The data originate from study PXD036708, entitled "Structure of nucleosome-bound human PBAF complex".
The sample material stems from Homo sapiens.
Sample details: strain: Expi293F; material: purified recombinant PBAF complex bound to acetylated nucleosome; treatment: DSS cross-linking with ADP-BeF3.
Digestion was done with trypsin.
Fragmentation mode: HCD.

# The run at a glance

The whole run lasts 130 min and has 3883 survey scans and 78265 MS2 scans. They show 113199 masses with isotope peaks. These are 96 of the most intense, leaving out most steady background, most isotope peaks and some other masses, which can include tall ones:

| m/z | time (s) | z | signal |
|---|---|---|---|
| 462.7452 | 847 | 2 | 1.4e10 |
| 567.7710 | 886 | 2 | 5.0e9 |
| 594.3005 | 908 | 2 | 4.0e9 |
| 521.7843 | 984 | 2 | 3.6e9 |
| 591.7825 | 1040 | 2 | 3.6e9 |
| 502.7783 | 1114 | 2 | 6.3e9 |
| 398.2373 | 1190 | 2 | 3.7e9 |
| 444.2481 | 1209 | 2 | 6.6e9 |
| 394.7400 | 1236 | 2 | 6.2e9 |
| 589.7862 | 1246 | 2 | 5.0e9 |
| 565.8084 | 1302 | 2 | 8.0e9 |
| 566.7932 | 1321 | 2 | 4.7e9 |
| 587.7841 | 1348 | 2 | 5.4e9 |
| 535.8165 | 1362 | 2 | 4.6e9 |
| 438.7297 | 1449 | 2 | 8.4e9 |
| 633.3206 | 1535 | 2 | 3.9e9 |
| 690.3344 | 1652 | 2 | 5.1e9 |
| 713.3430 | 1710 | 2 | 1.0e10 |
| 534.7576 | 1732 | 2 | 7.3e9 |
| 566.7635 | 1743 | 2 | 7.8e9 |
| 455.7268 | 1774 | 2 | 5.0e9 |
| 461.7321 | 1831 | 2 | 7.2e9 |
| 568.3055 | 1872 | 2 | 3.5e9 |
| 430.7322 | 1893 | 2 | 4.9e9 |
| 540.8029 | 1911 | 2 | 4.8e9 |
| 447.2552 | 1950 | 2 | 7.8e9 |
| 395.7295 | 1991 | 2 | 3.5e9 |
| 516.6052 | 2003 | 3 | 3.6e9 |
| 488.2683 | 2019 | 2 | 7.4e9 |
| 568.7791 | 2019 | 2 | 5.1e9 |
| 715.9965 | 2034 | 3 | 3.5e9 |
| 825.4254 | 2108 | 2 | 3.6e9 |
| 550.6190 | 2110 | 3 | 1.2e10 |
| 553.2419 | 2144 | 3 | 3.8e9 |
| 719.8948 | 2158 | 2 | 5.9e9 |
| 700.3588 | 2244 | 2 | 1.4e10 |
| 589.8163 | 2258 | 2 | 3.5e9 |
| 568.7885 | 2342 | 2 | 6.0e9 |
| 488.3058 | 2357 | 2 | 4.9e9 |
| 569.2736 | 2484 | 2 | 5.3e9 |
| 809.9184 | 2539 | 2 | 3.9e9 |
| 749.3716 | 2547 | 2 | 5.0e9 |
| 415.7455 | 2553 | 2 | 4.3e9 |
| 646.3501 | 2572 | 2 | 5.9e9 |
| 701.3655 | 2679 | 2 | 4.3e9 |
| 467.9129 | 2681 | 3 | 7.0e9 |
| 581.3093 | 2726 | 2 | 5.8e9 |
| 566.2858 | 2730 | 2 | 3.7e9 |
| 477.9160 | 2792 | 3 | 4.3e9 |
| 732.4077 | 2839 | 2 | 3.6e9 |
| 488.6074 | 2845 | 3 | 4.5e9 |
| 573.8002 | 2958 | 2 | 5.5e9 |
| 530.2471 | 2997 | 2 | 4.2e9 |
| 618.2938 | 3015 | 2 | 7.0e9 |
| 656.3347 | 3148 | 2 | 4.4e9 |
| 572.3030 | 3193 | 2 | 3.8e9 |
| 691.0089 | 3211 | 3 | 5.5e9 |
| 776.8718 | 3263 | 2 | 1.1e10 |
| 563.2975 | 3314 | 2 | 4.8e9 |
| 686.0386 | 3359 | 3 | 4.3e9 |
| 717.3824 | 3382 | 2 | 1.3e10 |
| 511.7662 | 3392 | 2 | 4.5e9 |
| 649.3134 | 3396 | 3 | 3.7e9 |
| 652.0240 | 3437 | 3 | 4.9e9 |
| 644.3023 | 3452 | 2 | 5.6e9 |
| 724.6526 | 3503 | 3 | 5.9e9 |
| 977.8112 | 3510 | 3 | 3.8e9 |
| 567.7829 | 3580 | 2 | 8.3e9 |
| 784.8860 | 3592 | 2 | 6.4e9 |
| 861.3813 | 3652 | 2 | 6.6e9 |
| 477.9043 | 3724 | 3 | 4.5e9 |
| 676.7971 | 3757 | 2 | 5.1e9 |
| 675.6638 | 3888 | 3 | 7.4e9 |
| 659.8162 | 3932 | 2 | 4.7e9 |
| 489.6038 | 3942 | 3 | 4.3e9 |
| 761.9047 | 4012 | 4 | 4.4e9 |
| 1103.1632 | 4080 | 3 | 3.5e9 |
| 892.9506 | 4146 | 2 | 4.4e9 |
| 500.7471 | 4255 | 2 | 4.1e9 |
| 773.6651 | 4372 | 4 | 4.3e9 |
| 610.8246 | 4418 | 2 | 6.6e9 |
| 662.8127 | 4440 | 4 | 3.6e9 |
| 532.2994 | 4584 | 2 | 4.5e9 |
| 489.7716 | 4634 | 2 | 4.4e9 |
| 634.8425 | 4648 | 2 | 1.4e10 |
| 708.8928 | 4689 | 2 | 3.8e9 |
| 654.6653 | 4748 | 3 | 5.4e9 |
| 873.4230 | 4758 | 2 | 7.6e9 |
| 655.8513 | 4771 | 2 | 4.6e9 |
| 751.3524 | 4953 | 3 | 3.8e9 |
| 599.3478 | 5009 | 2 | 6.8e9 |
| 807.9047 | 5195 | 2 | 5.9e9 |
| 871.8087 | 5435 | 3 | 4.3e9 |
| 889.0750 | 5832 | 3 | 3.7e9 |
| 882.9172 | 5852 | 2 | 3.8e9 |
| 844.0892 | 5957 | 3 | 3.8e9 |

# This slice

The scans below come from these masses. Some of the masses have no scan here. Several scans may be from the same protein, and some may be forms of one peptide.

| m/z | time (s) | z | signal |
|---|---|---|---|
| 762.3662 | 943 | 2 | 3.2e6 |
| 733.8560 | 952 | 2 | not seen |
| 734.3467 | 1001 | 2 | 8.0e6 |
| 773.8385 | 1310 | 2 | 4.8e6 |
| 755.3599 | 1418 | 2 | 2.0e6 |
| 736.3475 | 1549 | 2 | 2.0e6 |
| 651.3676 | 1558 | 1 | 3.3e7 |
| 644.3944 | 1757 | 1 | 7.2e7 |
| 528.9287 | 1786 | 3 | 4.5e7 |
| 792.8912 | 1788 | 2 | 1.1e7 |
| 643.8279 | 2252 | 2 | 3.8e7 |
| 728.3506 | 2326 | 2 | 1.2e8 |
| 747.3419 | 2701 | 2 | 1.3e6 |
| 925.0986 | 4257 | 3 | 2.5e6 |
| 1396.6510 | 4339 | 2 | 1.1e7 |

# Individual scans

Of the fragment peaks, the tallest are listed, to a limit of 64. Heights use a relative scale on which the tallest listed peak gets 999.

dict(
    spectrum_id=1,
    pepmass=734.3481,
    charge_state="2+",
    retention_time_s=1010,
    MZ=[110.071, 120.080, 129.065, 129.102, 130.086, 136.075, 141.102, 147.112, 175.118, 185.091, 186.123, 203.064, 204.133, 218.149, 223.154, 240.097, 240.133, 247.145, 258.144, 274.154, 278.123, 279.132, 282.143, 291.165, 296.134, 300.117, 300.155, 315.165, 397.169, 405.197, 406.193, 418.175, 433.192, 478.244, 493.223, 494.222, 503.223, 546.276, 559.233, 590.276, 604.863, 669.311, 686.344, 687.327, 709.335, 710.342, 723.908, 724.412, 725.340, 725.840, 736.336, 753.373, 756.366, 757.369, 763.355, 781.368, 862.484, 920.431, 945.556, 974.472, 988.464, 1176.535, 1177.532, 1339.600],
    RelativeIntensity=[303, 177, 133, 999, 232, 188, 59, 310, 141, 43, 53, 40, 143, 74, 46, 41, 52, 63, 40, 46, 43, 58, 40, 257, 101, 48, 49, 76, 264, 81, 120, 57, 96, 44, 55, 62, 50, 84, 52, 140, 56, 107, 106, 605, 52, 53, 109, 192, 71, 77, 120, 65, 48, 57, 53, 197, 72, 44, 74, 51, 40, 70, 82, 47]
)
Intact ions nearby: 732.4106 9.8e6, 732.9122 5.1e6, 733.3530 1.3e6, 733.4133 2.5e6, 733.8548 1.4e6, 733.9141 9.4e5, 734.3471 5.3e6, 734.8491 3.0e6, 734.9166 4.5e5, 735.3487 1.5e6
Candidates, best first: {"KYSDSSLPPSN(deam)SGK": "99%"}
Peak assignments:
* 147.11 = y_1 +K
* 204.13 = y_2 +G
* 291.17 = y_3 +S
* 406.19 = y_4 +N(deam)
* 493.22 = y_5 +S
* 590.28 = y_6 +P
* 687.33 = y_7 +P
* 974.47 = y_10 +SSL
* 1176.54 = y_12 +SD
* 1339.60 = y_13 +Y
* 494.22 = b_4
* 781.37 = b_7 +SSL
* 1177.53 = b_11
* 129.10 = y_1-18
* 130.09 = y_1-17
* 186.12 = y_2-18
* 669.31 = y_7-18
* 274.15 = b_2-18
* 763.36 = b_7-18
* 753.37 = a_7
* 725.34 = p-18^2
* 725.84 = p-17^2
* 282.14 = internal-PPS
* 300.12 = internal-PSN(deam)
* 397.17 = internal-PPSN(deam)
* 136.08 = imm Y

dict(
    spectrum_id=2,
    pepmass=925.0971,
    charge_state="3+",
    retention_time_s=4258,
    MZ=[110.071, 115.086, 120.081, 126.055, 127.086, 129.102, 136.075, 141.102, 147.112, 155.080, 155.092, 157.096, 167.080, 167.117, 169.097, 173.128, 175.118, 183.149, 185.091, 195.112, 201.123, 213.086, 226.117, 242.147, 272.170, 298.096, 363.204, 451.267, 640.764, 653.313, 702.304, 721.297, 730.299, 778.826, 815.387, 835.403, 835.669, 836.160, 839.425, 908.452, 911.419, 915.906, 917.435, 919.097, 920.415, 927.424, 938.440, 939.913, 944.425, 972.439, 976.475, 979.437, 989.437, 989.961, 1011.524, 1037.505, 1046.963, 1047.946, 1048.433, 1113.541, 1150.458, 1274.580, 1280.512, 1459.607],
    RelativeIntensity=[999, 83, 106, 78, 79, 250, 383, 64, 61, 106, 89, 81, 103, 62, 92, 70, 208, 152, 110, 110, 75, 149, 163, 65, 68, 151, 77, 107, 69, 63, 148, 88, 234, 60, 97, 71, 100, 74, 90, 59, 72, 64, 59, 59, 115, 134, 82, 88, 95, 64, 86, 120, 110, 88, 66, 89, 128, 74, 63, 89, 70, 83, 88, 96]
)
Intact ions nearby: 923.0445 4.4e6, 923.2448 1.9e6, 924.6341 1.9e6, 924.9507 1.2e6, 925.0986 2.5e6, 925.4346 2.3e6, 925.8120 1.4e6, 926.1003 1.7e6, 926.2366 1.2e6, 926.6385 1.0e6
Candidates, best first: {"IQSETNQC(cam)SLISNGPSLELGEN(-nh3)GASGK": "30%", "none of these": "70%"}
Peak assignments:
* 147.11 = y_1 +K
* 702.30 = y_8
* 815.39 = y_9 +L
* 944.43 = y_10 +E
* 242.15 = b_2 +IQ
* 1048.43 = b_9
* 129.10 = y_1-18
* 919.10 = p-18^3

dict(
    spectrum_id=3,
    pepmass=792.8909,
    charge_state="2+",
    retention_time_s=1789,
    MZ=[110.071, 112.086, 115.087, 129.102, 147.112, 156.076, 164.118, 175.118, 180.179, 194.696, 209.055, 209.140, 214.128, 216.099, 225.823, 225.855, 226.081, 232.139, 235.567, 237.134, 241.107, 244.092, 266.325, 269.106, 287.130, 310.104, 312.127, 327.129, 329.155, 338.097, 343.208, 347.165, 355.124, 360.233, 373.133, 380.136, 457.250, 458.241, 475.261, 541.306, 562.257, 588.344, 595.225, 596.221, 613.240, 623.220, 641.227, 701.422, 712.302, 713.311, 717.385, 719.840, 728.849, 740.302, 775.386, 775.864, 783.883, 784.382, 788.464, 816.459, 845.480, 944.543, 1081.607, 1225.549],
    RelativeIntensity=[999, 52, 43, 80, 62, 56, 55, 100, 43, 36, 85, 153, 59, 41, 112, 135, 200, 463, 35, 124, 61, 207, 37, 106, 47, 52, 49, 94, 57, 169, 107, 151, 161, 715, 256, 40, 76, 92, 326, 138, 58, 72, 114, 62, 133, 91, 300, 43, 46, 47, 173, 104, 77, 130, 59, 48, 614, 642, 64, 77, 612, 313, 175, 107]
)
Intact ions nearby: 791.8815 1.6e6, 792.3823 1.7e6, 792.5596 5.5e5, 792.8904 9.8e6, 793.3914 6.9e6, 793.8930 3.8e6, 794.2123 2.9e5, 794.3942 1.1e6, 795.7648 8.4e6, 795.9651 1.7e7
Candidates, best first: {"ENEMHVGSLLN(deam)GRK": "99%"}
Peak assignments:
* 147.11 = y_1 +K
* 360.23 = y_3 +GR
* 475.26 = y_4 +N(deam)
* 588.34 = y_5 +L
* 701.42 = y_6 +L
* 788.46 = y_7 +S
* 845.48 = y_8 +G
* 944.54 = y_9 +V
* 1081.61 = y_10 +H
* 541.31 = y_10^2
* 244.09 = b_2 +EN
* 373.13 = b_3 +E
* 641.23 = b_5 +MH
* 740.30 = b_6 +V
* 1225.55 = b_11
* 719.84 = b_13^2 +GR
* 129.10 = y_1-18
* 343.21 = y_3-17
* 457.25 = y_4-18
* 226.08 = b_2-18
* 355.12 = b_3-18
* 623.22 = b_5-18
* 216.10 = a_2
* 613.24 = a_5
* 712.30 = a_6
* 783.88 = p-18^2
* 784.38 = p-17^2
* 209.14 = internal-HV-28
* 214.13 = internal-GR
* 237.13 = internal-HV
* 269.11 = internal-MH
* 329.16 = internal-N(deam)GR
* 110.07 = imm H
* 112.09 = imm R-17

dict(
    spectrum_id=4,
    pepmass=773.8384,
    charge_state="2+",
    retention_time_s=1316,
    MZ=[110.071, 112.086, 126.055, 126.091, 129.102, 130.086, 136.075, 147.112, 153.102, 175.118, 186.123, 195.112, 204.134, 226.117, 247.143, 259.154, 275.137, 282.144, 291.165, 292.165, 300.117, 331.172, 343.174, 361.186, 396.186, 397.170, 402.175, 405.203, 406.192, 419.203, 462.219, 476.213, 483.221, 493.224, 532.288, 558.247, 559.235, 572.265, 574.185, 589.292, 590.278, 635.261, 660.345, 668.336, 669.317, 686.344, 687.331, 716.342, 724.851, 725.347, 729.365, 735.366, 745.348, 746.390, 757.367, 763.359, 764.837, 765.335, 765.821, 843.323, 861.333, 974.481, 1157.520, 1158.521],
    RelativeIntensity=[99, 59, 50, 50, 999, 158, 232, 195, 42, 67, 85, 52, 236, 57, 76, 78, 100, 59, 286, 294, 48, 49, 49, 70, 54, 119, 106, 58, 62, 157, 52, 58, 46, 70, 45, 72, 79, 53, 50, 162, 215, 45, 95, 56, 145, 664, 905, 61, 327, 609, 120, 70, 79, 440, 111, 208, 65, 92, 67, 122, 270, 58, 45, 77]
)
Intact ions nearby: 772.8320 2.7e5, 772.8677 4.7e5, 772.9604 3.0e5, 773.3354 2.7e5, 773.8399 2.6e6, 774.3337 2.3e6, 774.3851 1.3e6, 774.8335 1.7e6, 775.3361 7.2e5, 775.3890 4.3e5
Against scan 1, this peptide measures about 78.98 Da heavier. The peaks in common include that scan's y_1, y_2 and y_3.
Candidates, best first: {"KYS(ph)DSSLPPSNSGK": "80%", "KYSDS(ph)SLPPSNSGK": "15%"}
Peak assignments for the first candidate:
* 147.11 = y_1 +K
* 204.13 = y_2 +G
* 291.17 = y_3 +S
* 405.20 = y_4 +N
* 589.29 = y_6 +PS
* 686.34 = y_7 +P
* 292.17 = b_2 +KY
* 574.19 = b_4 +S(ph)D
* 861.33 = b_7 +SSL
* 129.10 = y_1-18
* 130.09 = y_1-17
* 186.12 = y_2-18
* 572.27 = y_6-17
* 668.34 = y_7-18
* 669.32 = y_7-17
* 275.14 = b_2-17
* 361.19 = b_3-98
* 476.21 = b_4-98
* 763.36 = b_7-98
* 843.32 = b_7-18
* 724.85 = p-98^2
* 764.84 = p-18^2
* 195.11 = internal-PP
* 282.14 = internal-PPS
* 396.19 = internal-PPSN
* 483.22 = internal-PPSNS
* 136.08 = imm Y
* 765.34 = p-18^2 M+1

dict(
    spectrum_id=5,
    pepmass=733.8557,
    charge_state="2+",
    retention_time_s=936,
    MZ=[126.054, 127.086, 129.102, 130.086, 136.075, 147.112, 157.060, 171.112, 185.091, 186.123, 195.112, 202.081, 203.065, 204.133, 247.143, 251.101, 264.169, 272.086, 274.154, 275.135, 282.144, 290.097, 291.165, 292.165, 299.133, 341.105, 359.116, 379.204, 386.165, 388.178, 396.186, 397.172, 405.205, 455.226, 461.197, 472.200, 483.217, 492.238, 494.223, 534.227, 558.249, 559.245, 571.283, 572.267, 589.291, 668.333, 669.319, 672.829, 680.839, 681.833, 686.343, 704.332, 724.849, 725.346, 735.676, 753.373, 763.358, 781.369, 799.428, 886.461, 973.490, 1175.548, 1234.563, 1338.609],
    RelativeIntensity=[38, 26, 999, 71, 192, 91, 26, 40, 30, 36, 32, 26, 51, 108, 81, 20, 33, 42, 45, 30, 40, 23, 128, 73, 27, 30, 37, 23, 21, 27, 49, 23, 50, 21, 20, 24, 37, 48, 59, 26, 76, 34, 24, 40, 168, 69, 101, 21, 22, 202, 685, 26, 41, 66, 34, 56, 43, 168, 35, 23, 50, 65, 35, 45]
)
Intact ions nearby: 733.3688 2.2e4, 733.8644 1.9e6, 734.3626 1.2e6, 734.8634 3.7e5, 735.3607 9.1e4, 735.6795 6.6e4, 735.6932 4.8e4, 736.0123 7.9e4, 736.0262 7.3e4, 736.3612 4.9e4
Compared with scan 1, the neutral mass is about 0.98 Da lighter. Recurring here: scan 1's b_4, b_7, y_1, y_2 and y_3. Moved by the same mass: scan 1's y_4 to 405.21, y_5 to 492.24, y_6 to 589.29, y_7 to 686.34, y_10 to 973.49.
Candidates, best first: {"KYSDSSLPPSNSGK": "99%"}
Peak assignments:
* 147.11 = y_1 +K
* 204.13 = y_2 +G
* 291.17 = y_3 +S
* 405.21 = y_4 +N
* 492.24 = y_5 +S
* 589.29 = y_6 +P
* 686.34 = y_7 +P
* 799.43 = y_8 +L
* 886.46 = y_9 +S
* 973.49 = y_10 +S
* 1175.55 = y_12 +SD
* 1338.61 = y_13 +Y
* 292.17 = b_2 +KY
* 494.22 = b_4 +SD
* 781.37 = b_7 +SSL
* 129.10 = y_1-18
* 130.09 = y_1-17
* 186.12 = y_2-18
* 388.18 = y_4-17
* 571.28 = y_6-18
* 572.27 = y_6-17
* 668.33 = y_7-18
* 669.32 = y_7-17
* 274.15 = b_2-18
* 275.14 = b_2-17
* 763.36 = b_7-18
* 264.17 = a_2
* 753.37 = a_7
* 724.85 = p-18^2
* 725.35 = p-17^2
* 185.09 = internal-PS
* 195.11 = internal-PP
* 202.08 = internal-SN
* 203.07 = internal-SD
* 251.10 = internal-YS
* 272.09 = internal-SDS-18
* 282.14 = internal-PPS
* 290.10 = internal-SDS
* 299.13 = internal-PSN
* 386.17 = internal-PSNS
* 396.19 = internal-PPSN
* 483.22 = internal-PPSNS
* 136.08 = imm Y

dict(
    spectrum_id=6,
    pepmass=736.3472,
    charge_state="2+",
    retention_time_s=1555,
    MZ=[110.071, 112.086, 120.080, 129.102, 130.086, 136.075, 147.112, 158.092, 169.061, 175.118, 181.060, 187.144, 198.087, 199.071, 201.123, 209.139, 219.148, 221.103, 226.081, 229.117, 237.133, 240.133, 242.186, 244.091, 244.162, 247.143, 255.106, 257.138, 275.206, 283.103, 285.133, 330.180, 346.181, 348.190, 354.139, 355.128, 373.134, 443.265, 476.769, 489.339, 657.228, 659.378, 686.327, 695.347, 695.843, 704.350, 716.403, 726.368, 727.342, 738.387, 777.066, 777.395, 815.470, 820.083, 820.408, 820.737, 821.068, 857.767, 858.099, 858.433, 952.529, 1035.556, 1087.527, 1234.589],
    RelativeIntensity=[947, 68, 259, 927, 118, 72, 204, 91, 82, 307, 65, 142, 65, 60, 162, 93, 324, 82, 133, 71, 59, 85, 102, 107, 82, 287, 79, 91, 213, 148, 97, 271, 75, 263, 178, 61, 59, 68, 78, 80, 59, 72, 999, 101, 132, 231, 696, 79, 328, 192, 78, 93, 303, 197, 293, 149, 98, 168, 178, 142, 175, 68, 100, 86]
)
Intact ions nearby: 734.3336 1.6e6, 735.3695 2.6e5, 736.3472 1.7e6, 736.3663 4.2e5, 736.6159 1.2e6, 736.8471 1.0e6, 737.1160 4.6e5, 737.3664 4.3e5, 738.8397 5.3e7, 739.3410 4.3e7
Candidates, best first: {"ENEM(ox)HVGSLLNGR": "99%"}
Peak assignments:
* 175.12 = y_1 +R
* 346.18 = y_3 +NG
* 659.38 = y_6 +SLL
* 716.40 = y_7 +G
* 815.47 = y_8 +V
* 952.53 = y_9 +H
* 476.77 = y_9^2
* 244.09 = b_2 +EN
* 373.13 = b_3 +E
* 657.23 = b_5 +M(ox)H
* 158.09 = y_1-17
* 226.08 = b_2-18
* 704.35 = p-64^2
* 727.34 = p-18^2
* 110.07 = imm H
* 112.09 = imm R-17

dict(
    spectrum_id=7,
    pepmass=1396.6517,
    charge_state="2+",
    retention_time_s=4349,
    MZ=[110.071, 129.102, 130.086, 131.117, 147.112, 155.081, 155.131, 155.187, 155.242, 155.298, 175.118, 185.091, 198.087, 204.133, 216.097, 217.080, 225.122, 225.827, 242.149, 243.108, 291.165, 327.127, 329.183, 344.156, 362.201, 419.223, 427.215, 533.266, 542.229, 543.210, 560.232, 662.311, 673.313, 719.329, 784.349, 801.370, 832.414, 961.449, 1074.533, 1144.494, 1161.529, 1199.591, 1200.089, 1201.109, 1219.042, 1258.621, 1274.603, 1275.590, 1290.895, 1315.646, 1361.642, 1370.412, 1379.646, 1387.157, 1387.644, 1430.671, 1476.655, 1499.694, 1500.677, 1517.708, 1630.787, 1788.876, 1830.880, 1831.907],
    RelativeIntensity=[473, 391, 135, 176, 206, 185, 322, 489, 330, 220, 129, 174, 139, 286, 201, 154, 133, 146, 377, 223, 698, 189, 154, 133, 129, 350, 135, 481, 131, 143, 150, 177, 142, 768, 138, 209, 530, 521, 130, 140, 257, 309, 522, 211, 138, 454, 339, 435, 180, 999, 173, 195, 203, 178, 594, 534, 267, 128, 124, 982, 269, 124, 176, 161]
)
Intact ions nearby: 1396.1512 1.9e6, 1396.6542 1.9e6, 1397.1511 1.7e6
Candidates, best first: {"IQSETNQC(cam)SLISN(deam)GPSLELGENGASGK selected as M+1": "90%"}
Peak assignments:
* 147.11 = y_1 +K
* 204.13 = y_2 +G
* 291.17 = y_3 +S
* 362.20 = y_4 +A
* 419.22 = y_5 +G
* 533.27 = y_6 +N
* 662.31 = y_7 +E
* 719.33 = y_8 +G
* 832.41 = y_9 +L
* 961.45 = y_10 +E
* 1074.53 = y_11 +L
* 1258.62 = y_13 +PS
* 1315.65 = y_14 +G
* 1430.67 = y_15 +N(deam)
* 1517.71 = y_16 +S
* 1630.79 = y_17 +I
* 1275.59 = y_25^2
* 242.15 = b_2 +IQ
* 329.18 = b_3 +S
* 673.31 = b_6 +ETN
* 801.37 = b_7 +Q
* 1161.53 = b_10 +C(cam)SL
* 1274.60 = b_11 +I
* 1361.64 = b_12 +S
* 1476.66 = b_13 +N(deam)
* 129.10 = y_1-18
* 130.09 = y_1-17
* 1499.69 = y_16-18
* 1500.68 = y_16-17
* 225.12 = b_2-17
* 784.35 = b_7-17
* 1144.49 = b_10-17
* 1387.16 = p-18^2
* 1387.64 = p-17^2
* 155.08 = internal-GP
* 185.09 = internal-PS
* 198.09 = internal-QS-18
* 216.10 = internal-QS
* 217.08 = internal-SE
* 243.11 = internal-NQ
* 344.16 = internal-TNQ
* 427.22 = internal-PSLE

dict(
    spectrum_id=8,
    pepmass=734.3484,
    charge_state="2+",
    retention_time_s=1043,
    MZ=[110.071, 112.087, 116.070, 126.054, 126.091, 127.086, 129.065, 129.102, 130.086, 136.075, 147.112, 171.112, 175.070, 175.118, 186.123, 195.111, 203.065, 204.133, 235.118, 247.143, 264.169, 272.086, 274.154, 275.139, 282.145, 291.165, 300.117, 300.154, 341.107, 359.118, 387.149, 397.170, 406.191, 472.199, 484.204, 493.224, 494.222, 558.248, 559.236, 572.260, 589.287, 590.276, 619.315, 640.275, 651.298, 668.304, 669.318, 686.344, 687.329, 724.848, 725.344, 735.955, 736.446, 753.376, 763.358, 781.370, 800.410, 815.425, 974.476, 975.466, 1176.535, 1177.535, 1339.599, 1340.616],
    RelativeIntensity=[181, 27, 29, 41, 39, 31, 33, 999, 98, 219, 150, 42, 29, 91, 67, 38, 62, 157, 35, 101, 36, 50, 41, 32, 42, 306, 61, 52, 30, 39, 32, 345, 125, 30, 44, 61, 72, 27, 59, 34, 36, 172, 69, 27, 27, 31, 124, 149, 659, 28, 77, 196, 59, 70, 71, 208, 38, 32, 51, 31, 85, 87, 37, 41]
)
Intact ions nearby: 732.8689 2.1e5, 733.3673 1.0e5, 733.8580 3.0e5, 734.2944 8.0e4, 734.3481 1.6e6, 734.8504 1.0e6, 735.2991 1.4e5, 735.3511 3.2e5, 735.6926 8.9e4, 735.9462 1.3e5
Same precursor as scan 1. Recurring here: scan 1's y_3, y_4, y_5, y_6, y_7, y_10, y_12 and y_13.
Candidates, best first: {"KYSDSSLPPSN(deam)SGK": "99%"}
Peak assignments:
* 147.11 = y_1 +K
* 204.13 = y_2 +G
* 291.17 = y_3 +S
* 406.19 = y_4 +N(deam)
* 493.22 = y_5 +S
* 590.28 = y_6 +P
* 687.33 = y_7 +P
* 800.41 = y_8 +L
* 974.48 = y_10 +SS
* 1176.54 = y_12 +SD
* 1339.60 = y_13 +Y
* 494.22 = b_4
* 781.37 = b_7 +SSL
* 975.47 = b_9 +PP
* 1177.54 = b_11 +SN(deam)
* 129.10 = y_1-18
* 130.09 = y_1-17
* 186.12 = y_2-18
* 572.26 = y_6-18
* 669.32 = y_7-18
* 274.15 = b_2-18
* 275.14 = b_2-17
* 763.36 = b_7-18
* 264.17 = a_2
* 753.38 = a_7
* 725.34 = p-18^2
* 175.07 = internal-SS
* 195.11 = internal-PP
* 203.07 = internal-SD
* 282.15 = internal-PPS
* 300.12 = internal-PSN(deam)
* 387.15 = internal-PSN(deam)S
* 397.17 = internal-PPSN(deam)
* 484.20 = internal-PPSN(deam)S
* 136.08 = imm Y

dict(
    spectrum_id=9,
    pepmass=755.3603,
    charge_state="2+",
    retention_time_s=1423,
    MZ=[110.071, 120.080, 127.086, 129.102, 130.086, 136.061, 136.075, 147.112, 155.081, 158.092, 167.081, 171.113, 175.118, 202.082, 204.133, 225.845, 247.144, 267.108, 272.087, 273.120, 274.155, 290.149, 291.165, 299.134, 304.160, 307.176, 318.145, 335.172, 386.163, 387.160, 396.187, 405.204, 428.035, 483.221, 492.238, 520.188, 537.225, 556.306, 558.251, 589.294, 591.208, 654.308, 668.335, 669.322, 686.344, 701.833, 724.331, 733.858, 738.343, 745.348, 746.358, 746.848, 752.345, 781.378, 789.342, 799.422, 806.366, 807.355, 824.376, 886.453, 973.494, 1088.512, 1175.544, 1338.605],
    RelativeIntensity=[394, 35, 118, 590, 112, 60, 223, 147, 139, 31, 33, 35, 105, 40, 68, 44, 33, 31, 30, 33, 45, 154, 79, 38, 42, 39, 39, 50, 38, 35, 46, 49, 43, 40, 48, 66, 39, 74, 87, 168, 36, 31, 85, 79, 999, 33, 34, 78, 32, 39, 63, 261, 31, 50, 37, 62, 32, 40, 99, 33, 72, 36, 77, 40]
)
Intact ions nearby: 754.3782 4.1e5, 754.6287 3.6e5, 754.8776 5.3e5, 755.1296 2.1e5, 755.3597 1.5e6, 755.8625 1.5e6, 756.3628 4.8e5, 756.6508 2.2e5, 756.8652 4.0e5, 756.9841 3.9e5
Relative to scan 5, this peptide measures about 43.01 Da heavier. Shared peaks include scan 5's y_5, y_6, y_7, y_8, y_9, y_10, y_12 and y_13. Moved by the same mass: scan 5's b_2 to 335.17, b_4 to 537.23, b_7 to 824.38.
Candidates, best first: {"(carb)-KYSDSSLPPSNSGK": "80%", "K(carb)YSDSSLPPSNSGK": "10%"}
Peak assignments for the first candidate:
* 147.11 = y_1 +K
* 204.13 = y_2 +G
* 291.17 = y_3 +S
* 405.20 = y_4 +N
* 492.24 = y_5 +S
* 589.29 = y_6 +P
* 686.34 = y_7 +P
* 799.42 = y_8 +L
* 886.45 = y_9 +S
* 973.49 = y_10 +S
* 1088.51 = y_11 +D
* 1175.54 = y_12 +S
* 1338.61 = y_13 +Y
* 335.17 = b_2 +(carb)-KY
* 537.23 = b_4 +SD
* 824.38 = b_7 +SSL
* 129.10 = y_1-18
* 130.09 = y_1-17
* 668.34 = y_7-18
* 669.32 = y_7-17
* 318.15 = b_2-17
* 806.37 = b_7-18
* 807.36 = b_7-17
* 307.18 = a_2
* 746.36 = p-18^2
* 746.85 = p-17^2
* 202.08 = internal-SN
* 299.13 = internal-PSN
* 386.16 = internal-PSNS
* 396.19 = internal-PPSN
* 136.08 = imm Y

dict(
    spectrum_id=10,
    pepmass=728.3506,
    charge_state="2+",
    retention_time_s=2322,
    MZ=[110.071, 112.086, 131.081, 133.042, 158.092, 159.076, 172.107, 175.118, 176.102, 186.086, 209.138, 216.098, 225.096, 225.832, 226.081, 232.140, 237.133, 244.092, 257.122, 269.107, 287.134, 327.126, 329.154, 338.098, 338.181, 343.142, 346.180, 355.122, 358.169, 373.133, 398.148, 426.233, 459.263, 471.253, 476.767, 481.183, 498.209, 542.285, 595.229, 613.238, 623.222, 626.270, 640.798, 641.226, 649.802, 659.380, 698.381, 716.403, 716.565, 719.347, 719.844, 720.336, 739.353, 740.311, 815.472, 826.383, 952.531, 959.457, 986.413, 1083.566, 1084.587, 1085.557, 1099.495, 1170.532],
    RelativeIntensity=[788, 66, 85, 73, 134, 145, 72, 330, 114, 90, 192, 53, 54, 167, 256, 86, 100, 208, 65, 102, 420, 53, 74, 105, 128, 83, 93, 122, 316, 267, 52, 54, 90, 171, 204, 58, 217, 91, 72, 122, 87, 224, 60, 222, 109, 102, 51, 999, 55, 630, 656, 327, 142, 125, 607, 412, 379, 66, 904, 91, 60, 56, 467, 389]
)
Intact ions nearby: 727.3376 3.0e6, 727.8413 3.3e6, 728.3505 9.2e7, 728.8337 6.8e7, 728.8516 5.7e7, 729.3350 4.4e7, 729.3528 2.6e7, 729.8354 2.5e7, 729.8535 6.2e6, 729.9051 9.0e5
Compared with scan 6, the neutral mass is about 15.99 Da lighter. Shared peaks include that scan's b_3, y_1, y_3, y_6, y_7, y_8, y_9 and y_9^2. Shifted by that mass: scan 6's b_5 to 641.23.
Candidates, best first: {"ENEMHVGSLLNGR": "99%"}
Peak assignments:
* 175.12 = y_1 +R
* 232.14 = y_2 +G
* 346.18 = y_3 +N
* 459.26 = y_4 +L
* 659.38 = y_6 +SL
* 716.40 = y_7 +G
* 815.47 = y_8 +V
* 952.53 = y_9 +H
* 476.77 = y_9^2
* 1083.57 = y_10 +M
* 542.29 = y_10^2
* 244.09 = b_2 +EN
* 373.13 = b_3 +E
* 641.23 = b_5 +MH
* 740.31 = b_6 +V
* 158.09 = y_1-17
* 329.15 = y_3-17
* 698.38 = y_7-18
* 226.08 = b_2-18
* 355.12 = b_3-18
* 623.22 = b_5-18
* 216.10 = a_2
* 613.24 = a_5
* 719.35 = p-18^2
* 719.84 = p-17^2
* 209.14 = internal-HV-28
* 237.13 = internal-HV
* 269.11 = internal-MH
* 398.15 = internal-EMH
* 110.07 = imm H
* 112.09 = imm R-17
Further peaks fit a co-eluting peptide: TGQALC(cam)SLQC(cam)YR (2+), giving b_2 159.08, b_3 287.13, y_2 338.18, b_4 358.17, b_5 471.25, y_3 498.21, y_4 626.27, y_5 739.35, y_6 826.38, b_9 959.46, y_7 986.41, y_8 1099.50, y_9 1170.53

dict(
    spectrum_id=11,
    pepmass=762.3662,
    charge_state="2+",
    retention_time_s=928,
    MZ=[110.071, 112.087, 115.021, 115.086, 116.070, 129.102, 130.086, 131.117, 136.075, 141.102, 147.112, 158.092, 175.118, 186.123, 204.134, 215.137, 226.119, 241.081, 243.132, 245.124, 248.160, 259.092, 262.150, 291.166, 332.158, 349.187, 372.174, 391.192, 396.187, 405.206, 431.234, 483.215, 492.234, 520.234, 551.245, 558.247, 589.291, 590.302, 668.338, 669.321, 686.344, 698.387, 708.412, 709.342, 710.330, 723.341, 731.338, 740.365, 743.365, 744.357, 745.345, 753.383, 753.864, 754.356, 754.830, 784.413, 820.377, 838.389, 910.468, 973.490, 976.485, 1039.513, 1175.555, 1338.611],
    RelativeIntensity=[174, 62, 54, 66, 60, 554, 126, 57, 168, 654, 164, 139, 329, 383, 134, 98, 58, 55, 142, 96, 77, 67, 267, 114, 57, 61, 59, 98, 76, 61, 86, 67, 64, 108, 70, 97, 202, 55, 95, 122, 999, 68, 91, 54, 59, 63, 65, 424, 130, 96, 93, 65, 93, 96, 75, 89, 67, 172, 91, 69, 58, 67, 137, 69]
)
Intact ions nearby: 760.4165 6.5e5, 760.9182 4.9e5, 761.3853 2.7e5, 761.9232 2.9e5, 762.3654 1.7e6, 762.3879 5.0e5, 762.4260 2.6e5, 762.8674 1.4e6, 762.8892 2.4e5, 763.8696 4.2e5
Compared with scan 5, the neutral mass is about 57.02 Da heavier. The peaks in common include scan 5's y_3, y_4, y_5, y_6, y_7, y_10, y_12 and y_13. Shifted by that mass: scan 5's b_2 to 349.19, b_4 to 551.25, b_7 to 838.39.
Candidates, best first: {"(cam)-KYSDSSLPPSNSGK": "60%", "K(cam)YSDSSLPPSNSGK": "30%"}
Peak assignments for the first candidate:
* 147.11 = y_1 +K
* 204.13 = y_2 +G
* 291.17 = y_3 +S
* 405.21 = y_4 +N
* 492.23 = y_5 +S
* 589.29 = y_6 +P
* 686.34 = y_7 +P
* 973.49 = y_10 +SSL
* 1175.56 = y_12 +SD
* 1338.61 = y_13 +Y
* 186.12 = b_1 +(cam)-K
* 349.19 = b_2 +Y
* 551.25 = b_4 +SD
* 838.39 = b_7 +SSL
* 129.10 = y_1-18
* 130.09 = y_1-17
* 668.34 = y_7-18
* 669.32 = y_7-17
* 332.16 = b_2-17
* 820.38 = b_7-18
* 396.19 = internal-PPSN
* 483.22 = internal-PPSNS
* 136.08 = imm Y

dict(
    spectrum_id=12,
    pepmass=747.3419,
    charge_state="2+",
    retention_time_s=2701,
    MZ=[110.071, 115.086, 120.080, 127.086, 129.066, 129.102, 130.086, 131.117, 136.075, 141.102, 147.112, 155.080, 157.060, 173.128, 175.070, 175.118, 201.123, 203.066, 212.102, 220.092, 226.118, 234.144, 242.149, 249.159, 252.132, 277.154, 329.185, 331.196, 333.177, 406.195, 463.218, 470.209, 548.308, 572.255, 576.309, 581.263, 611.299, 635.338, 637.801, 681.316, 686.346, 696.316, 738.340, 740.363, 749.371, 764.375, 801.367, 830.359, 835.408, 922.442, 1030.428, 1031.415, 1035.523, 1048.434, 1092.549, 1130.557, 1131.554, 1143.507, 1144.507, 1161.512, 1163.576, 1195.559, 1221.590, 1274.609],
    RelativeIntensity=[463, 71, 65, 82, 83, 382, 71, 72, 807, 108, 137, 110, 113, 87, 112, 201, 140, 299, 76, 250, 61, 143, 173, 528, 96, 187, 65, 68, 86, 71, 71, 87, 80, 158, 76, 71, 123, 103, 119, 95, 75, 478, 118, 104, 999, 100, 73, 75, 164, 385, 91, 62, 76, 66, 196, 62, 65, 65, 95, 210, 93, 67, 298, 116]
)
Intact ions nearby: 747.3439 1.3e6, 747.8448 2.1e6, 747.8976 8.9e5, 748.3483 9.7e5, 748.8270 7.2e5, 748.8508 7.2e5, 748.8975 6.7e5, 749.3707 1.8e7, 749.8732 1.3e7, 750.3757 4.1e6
Candidates, best first: {"IQSETNQC(cam)SLISN": "99%"}
Peak assignments:
* 220.09 = y_2 +SN
* 333.18 = y_3 +I
* 242.15 = b_2 +IQ
* 329.19 = b_3 +S
* 801.37 = b_7
* 1048.43 = b_9 +C(cam)S
* 1161.51 = b_10 +L
* 1274.61 = b_11 +I
* 203.07 = y_2-17
* 1030.43 = b_9-18
* 1031.42 = b_9-17
* 1143.51 = b_10-18
* 1144.51 = b_10-17
* 738.34 = p-18^2

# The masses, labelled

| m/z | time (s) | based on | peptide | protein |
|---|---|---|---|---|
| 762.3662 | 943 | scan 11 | (cam)-KYSDSSLPPSNSGK (site uncertain) | ARID2 |
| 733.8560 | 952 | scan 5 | KYSDSSLPPSNSGK | ARID2 |
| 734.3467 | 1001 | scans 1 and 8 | KYSDSSLPPSN(deam)SGK | ARID2 |
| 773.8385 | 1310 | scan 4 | KYS(ph)DSSLPPSNSGK (site uncertain) | ARID2 |
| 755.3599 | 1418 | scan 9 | (carb)-KYSDSSLPPSNSGK (site uncertain) | ARID2 |
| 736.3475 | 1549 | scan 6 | ENEM(ox)HVGSLLNGR | ARID2 |
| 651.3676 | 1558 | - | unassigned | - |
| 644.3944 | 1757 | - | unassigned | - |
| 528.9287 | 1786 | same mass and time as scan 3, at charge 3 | ENEMHVGSLLN(deam)GRK | ARID2 |
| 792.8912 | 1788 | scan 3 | ENEMHVGSLLN(deam)GRK | ARID2 |
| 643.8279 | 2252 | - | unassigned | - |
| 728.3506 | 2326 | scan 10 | ENEMHVGSLLNGR | ARID2 |
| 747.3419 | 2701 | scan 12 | IQSETNQC(cam)SLISN | ARID2 |
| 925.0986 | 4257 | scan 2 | IQSETNQC(cam)SLISNGPSLELGEN(-nh3)GASGK (only a guess) | ARID2, if the peptide is right |
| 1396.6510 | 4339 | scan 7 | IQSETNQC(cam)SLISN(deam)GPSLELGENGASGK selected as M+1 | ARID2 |

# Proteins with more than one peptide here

- Scans 1, 3, 4, 5, 6, 7, 8, 9, 10, 11 and 12: 5 peptides of AT-rich interactive domain-containing protein 2 (ARID2, Q68CP9). These scans cover residues 1285-1338 of its 1835 residues. Scan 2 may belong here too.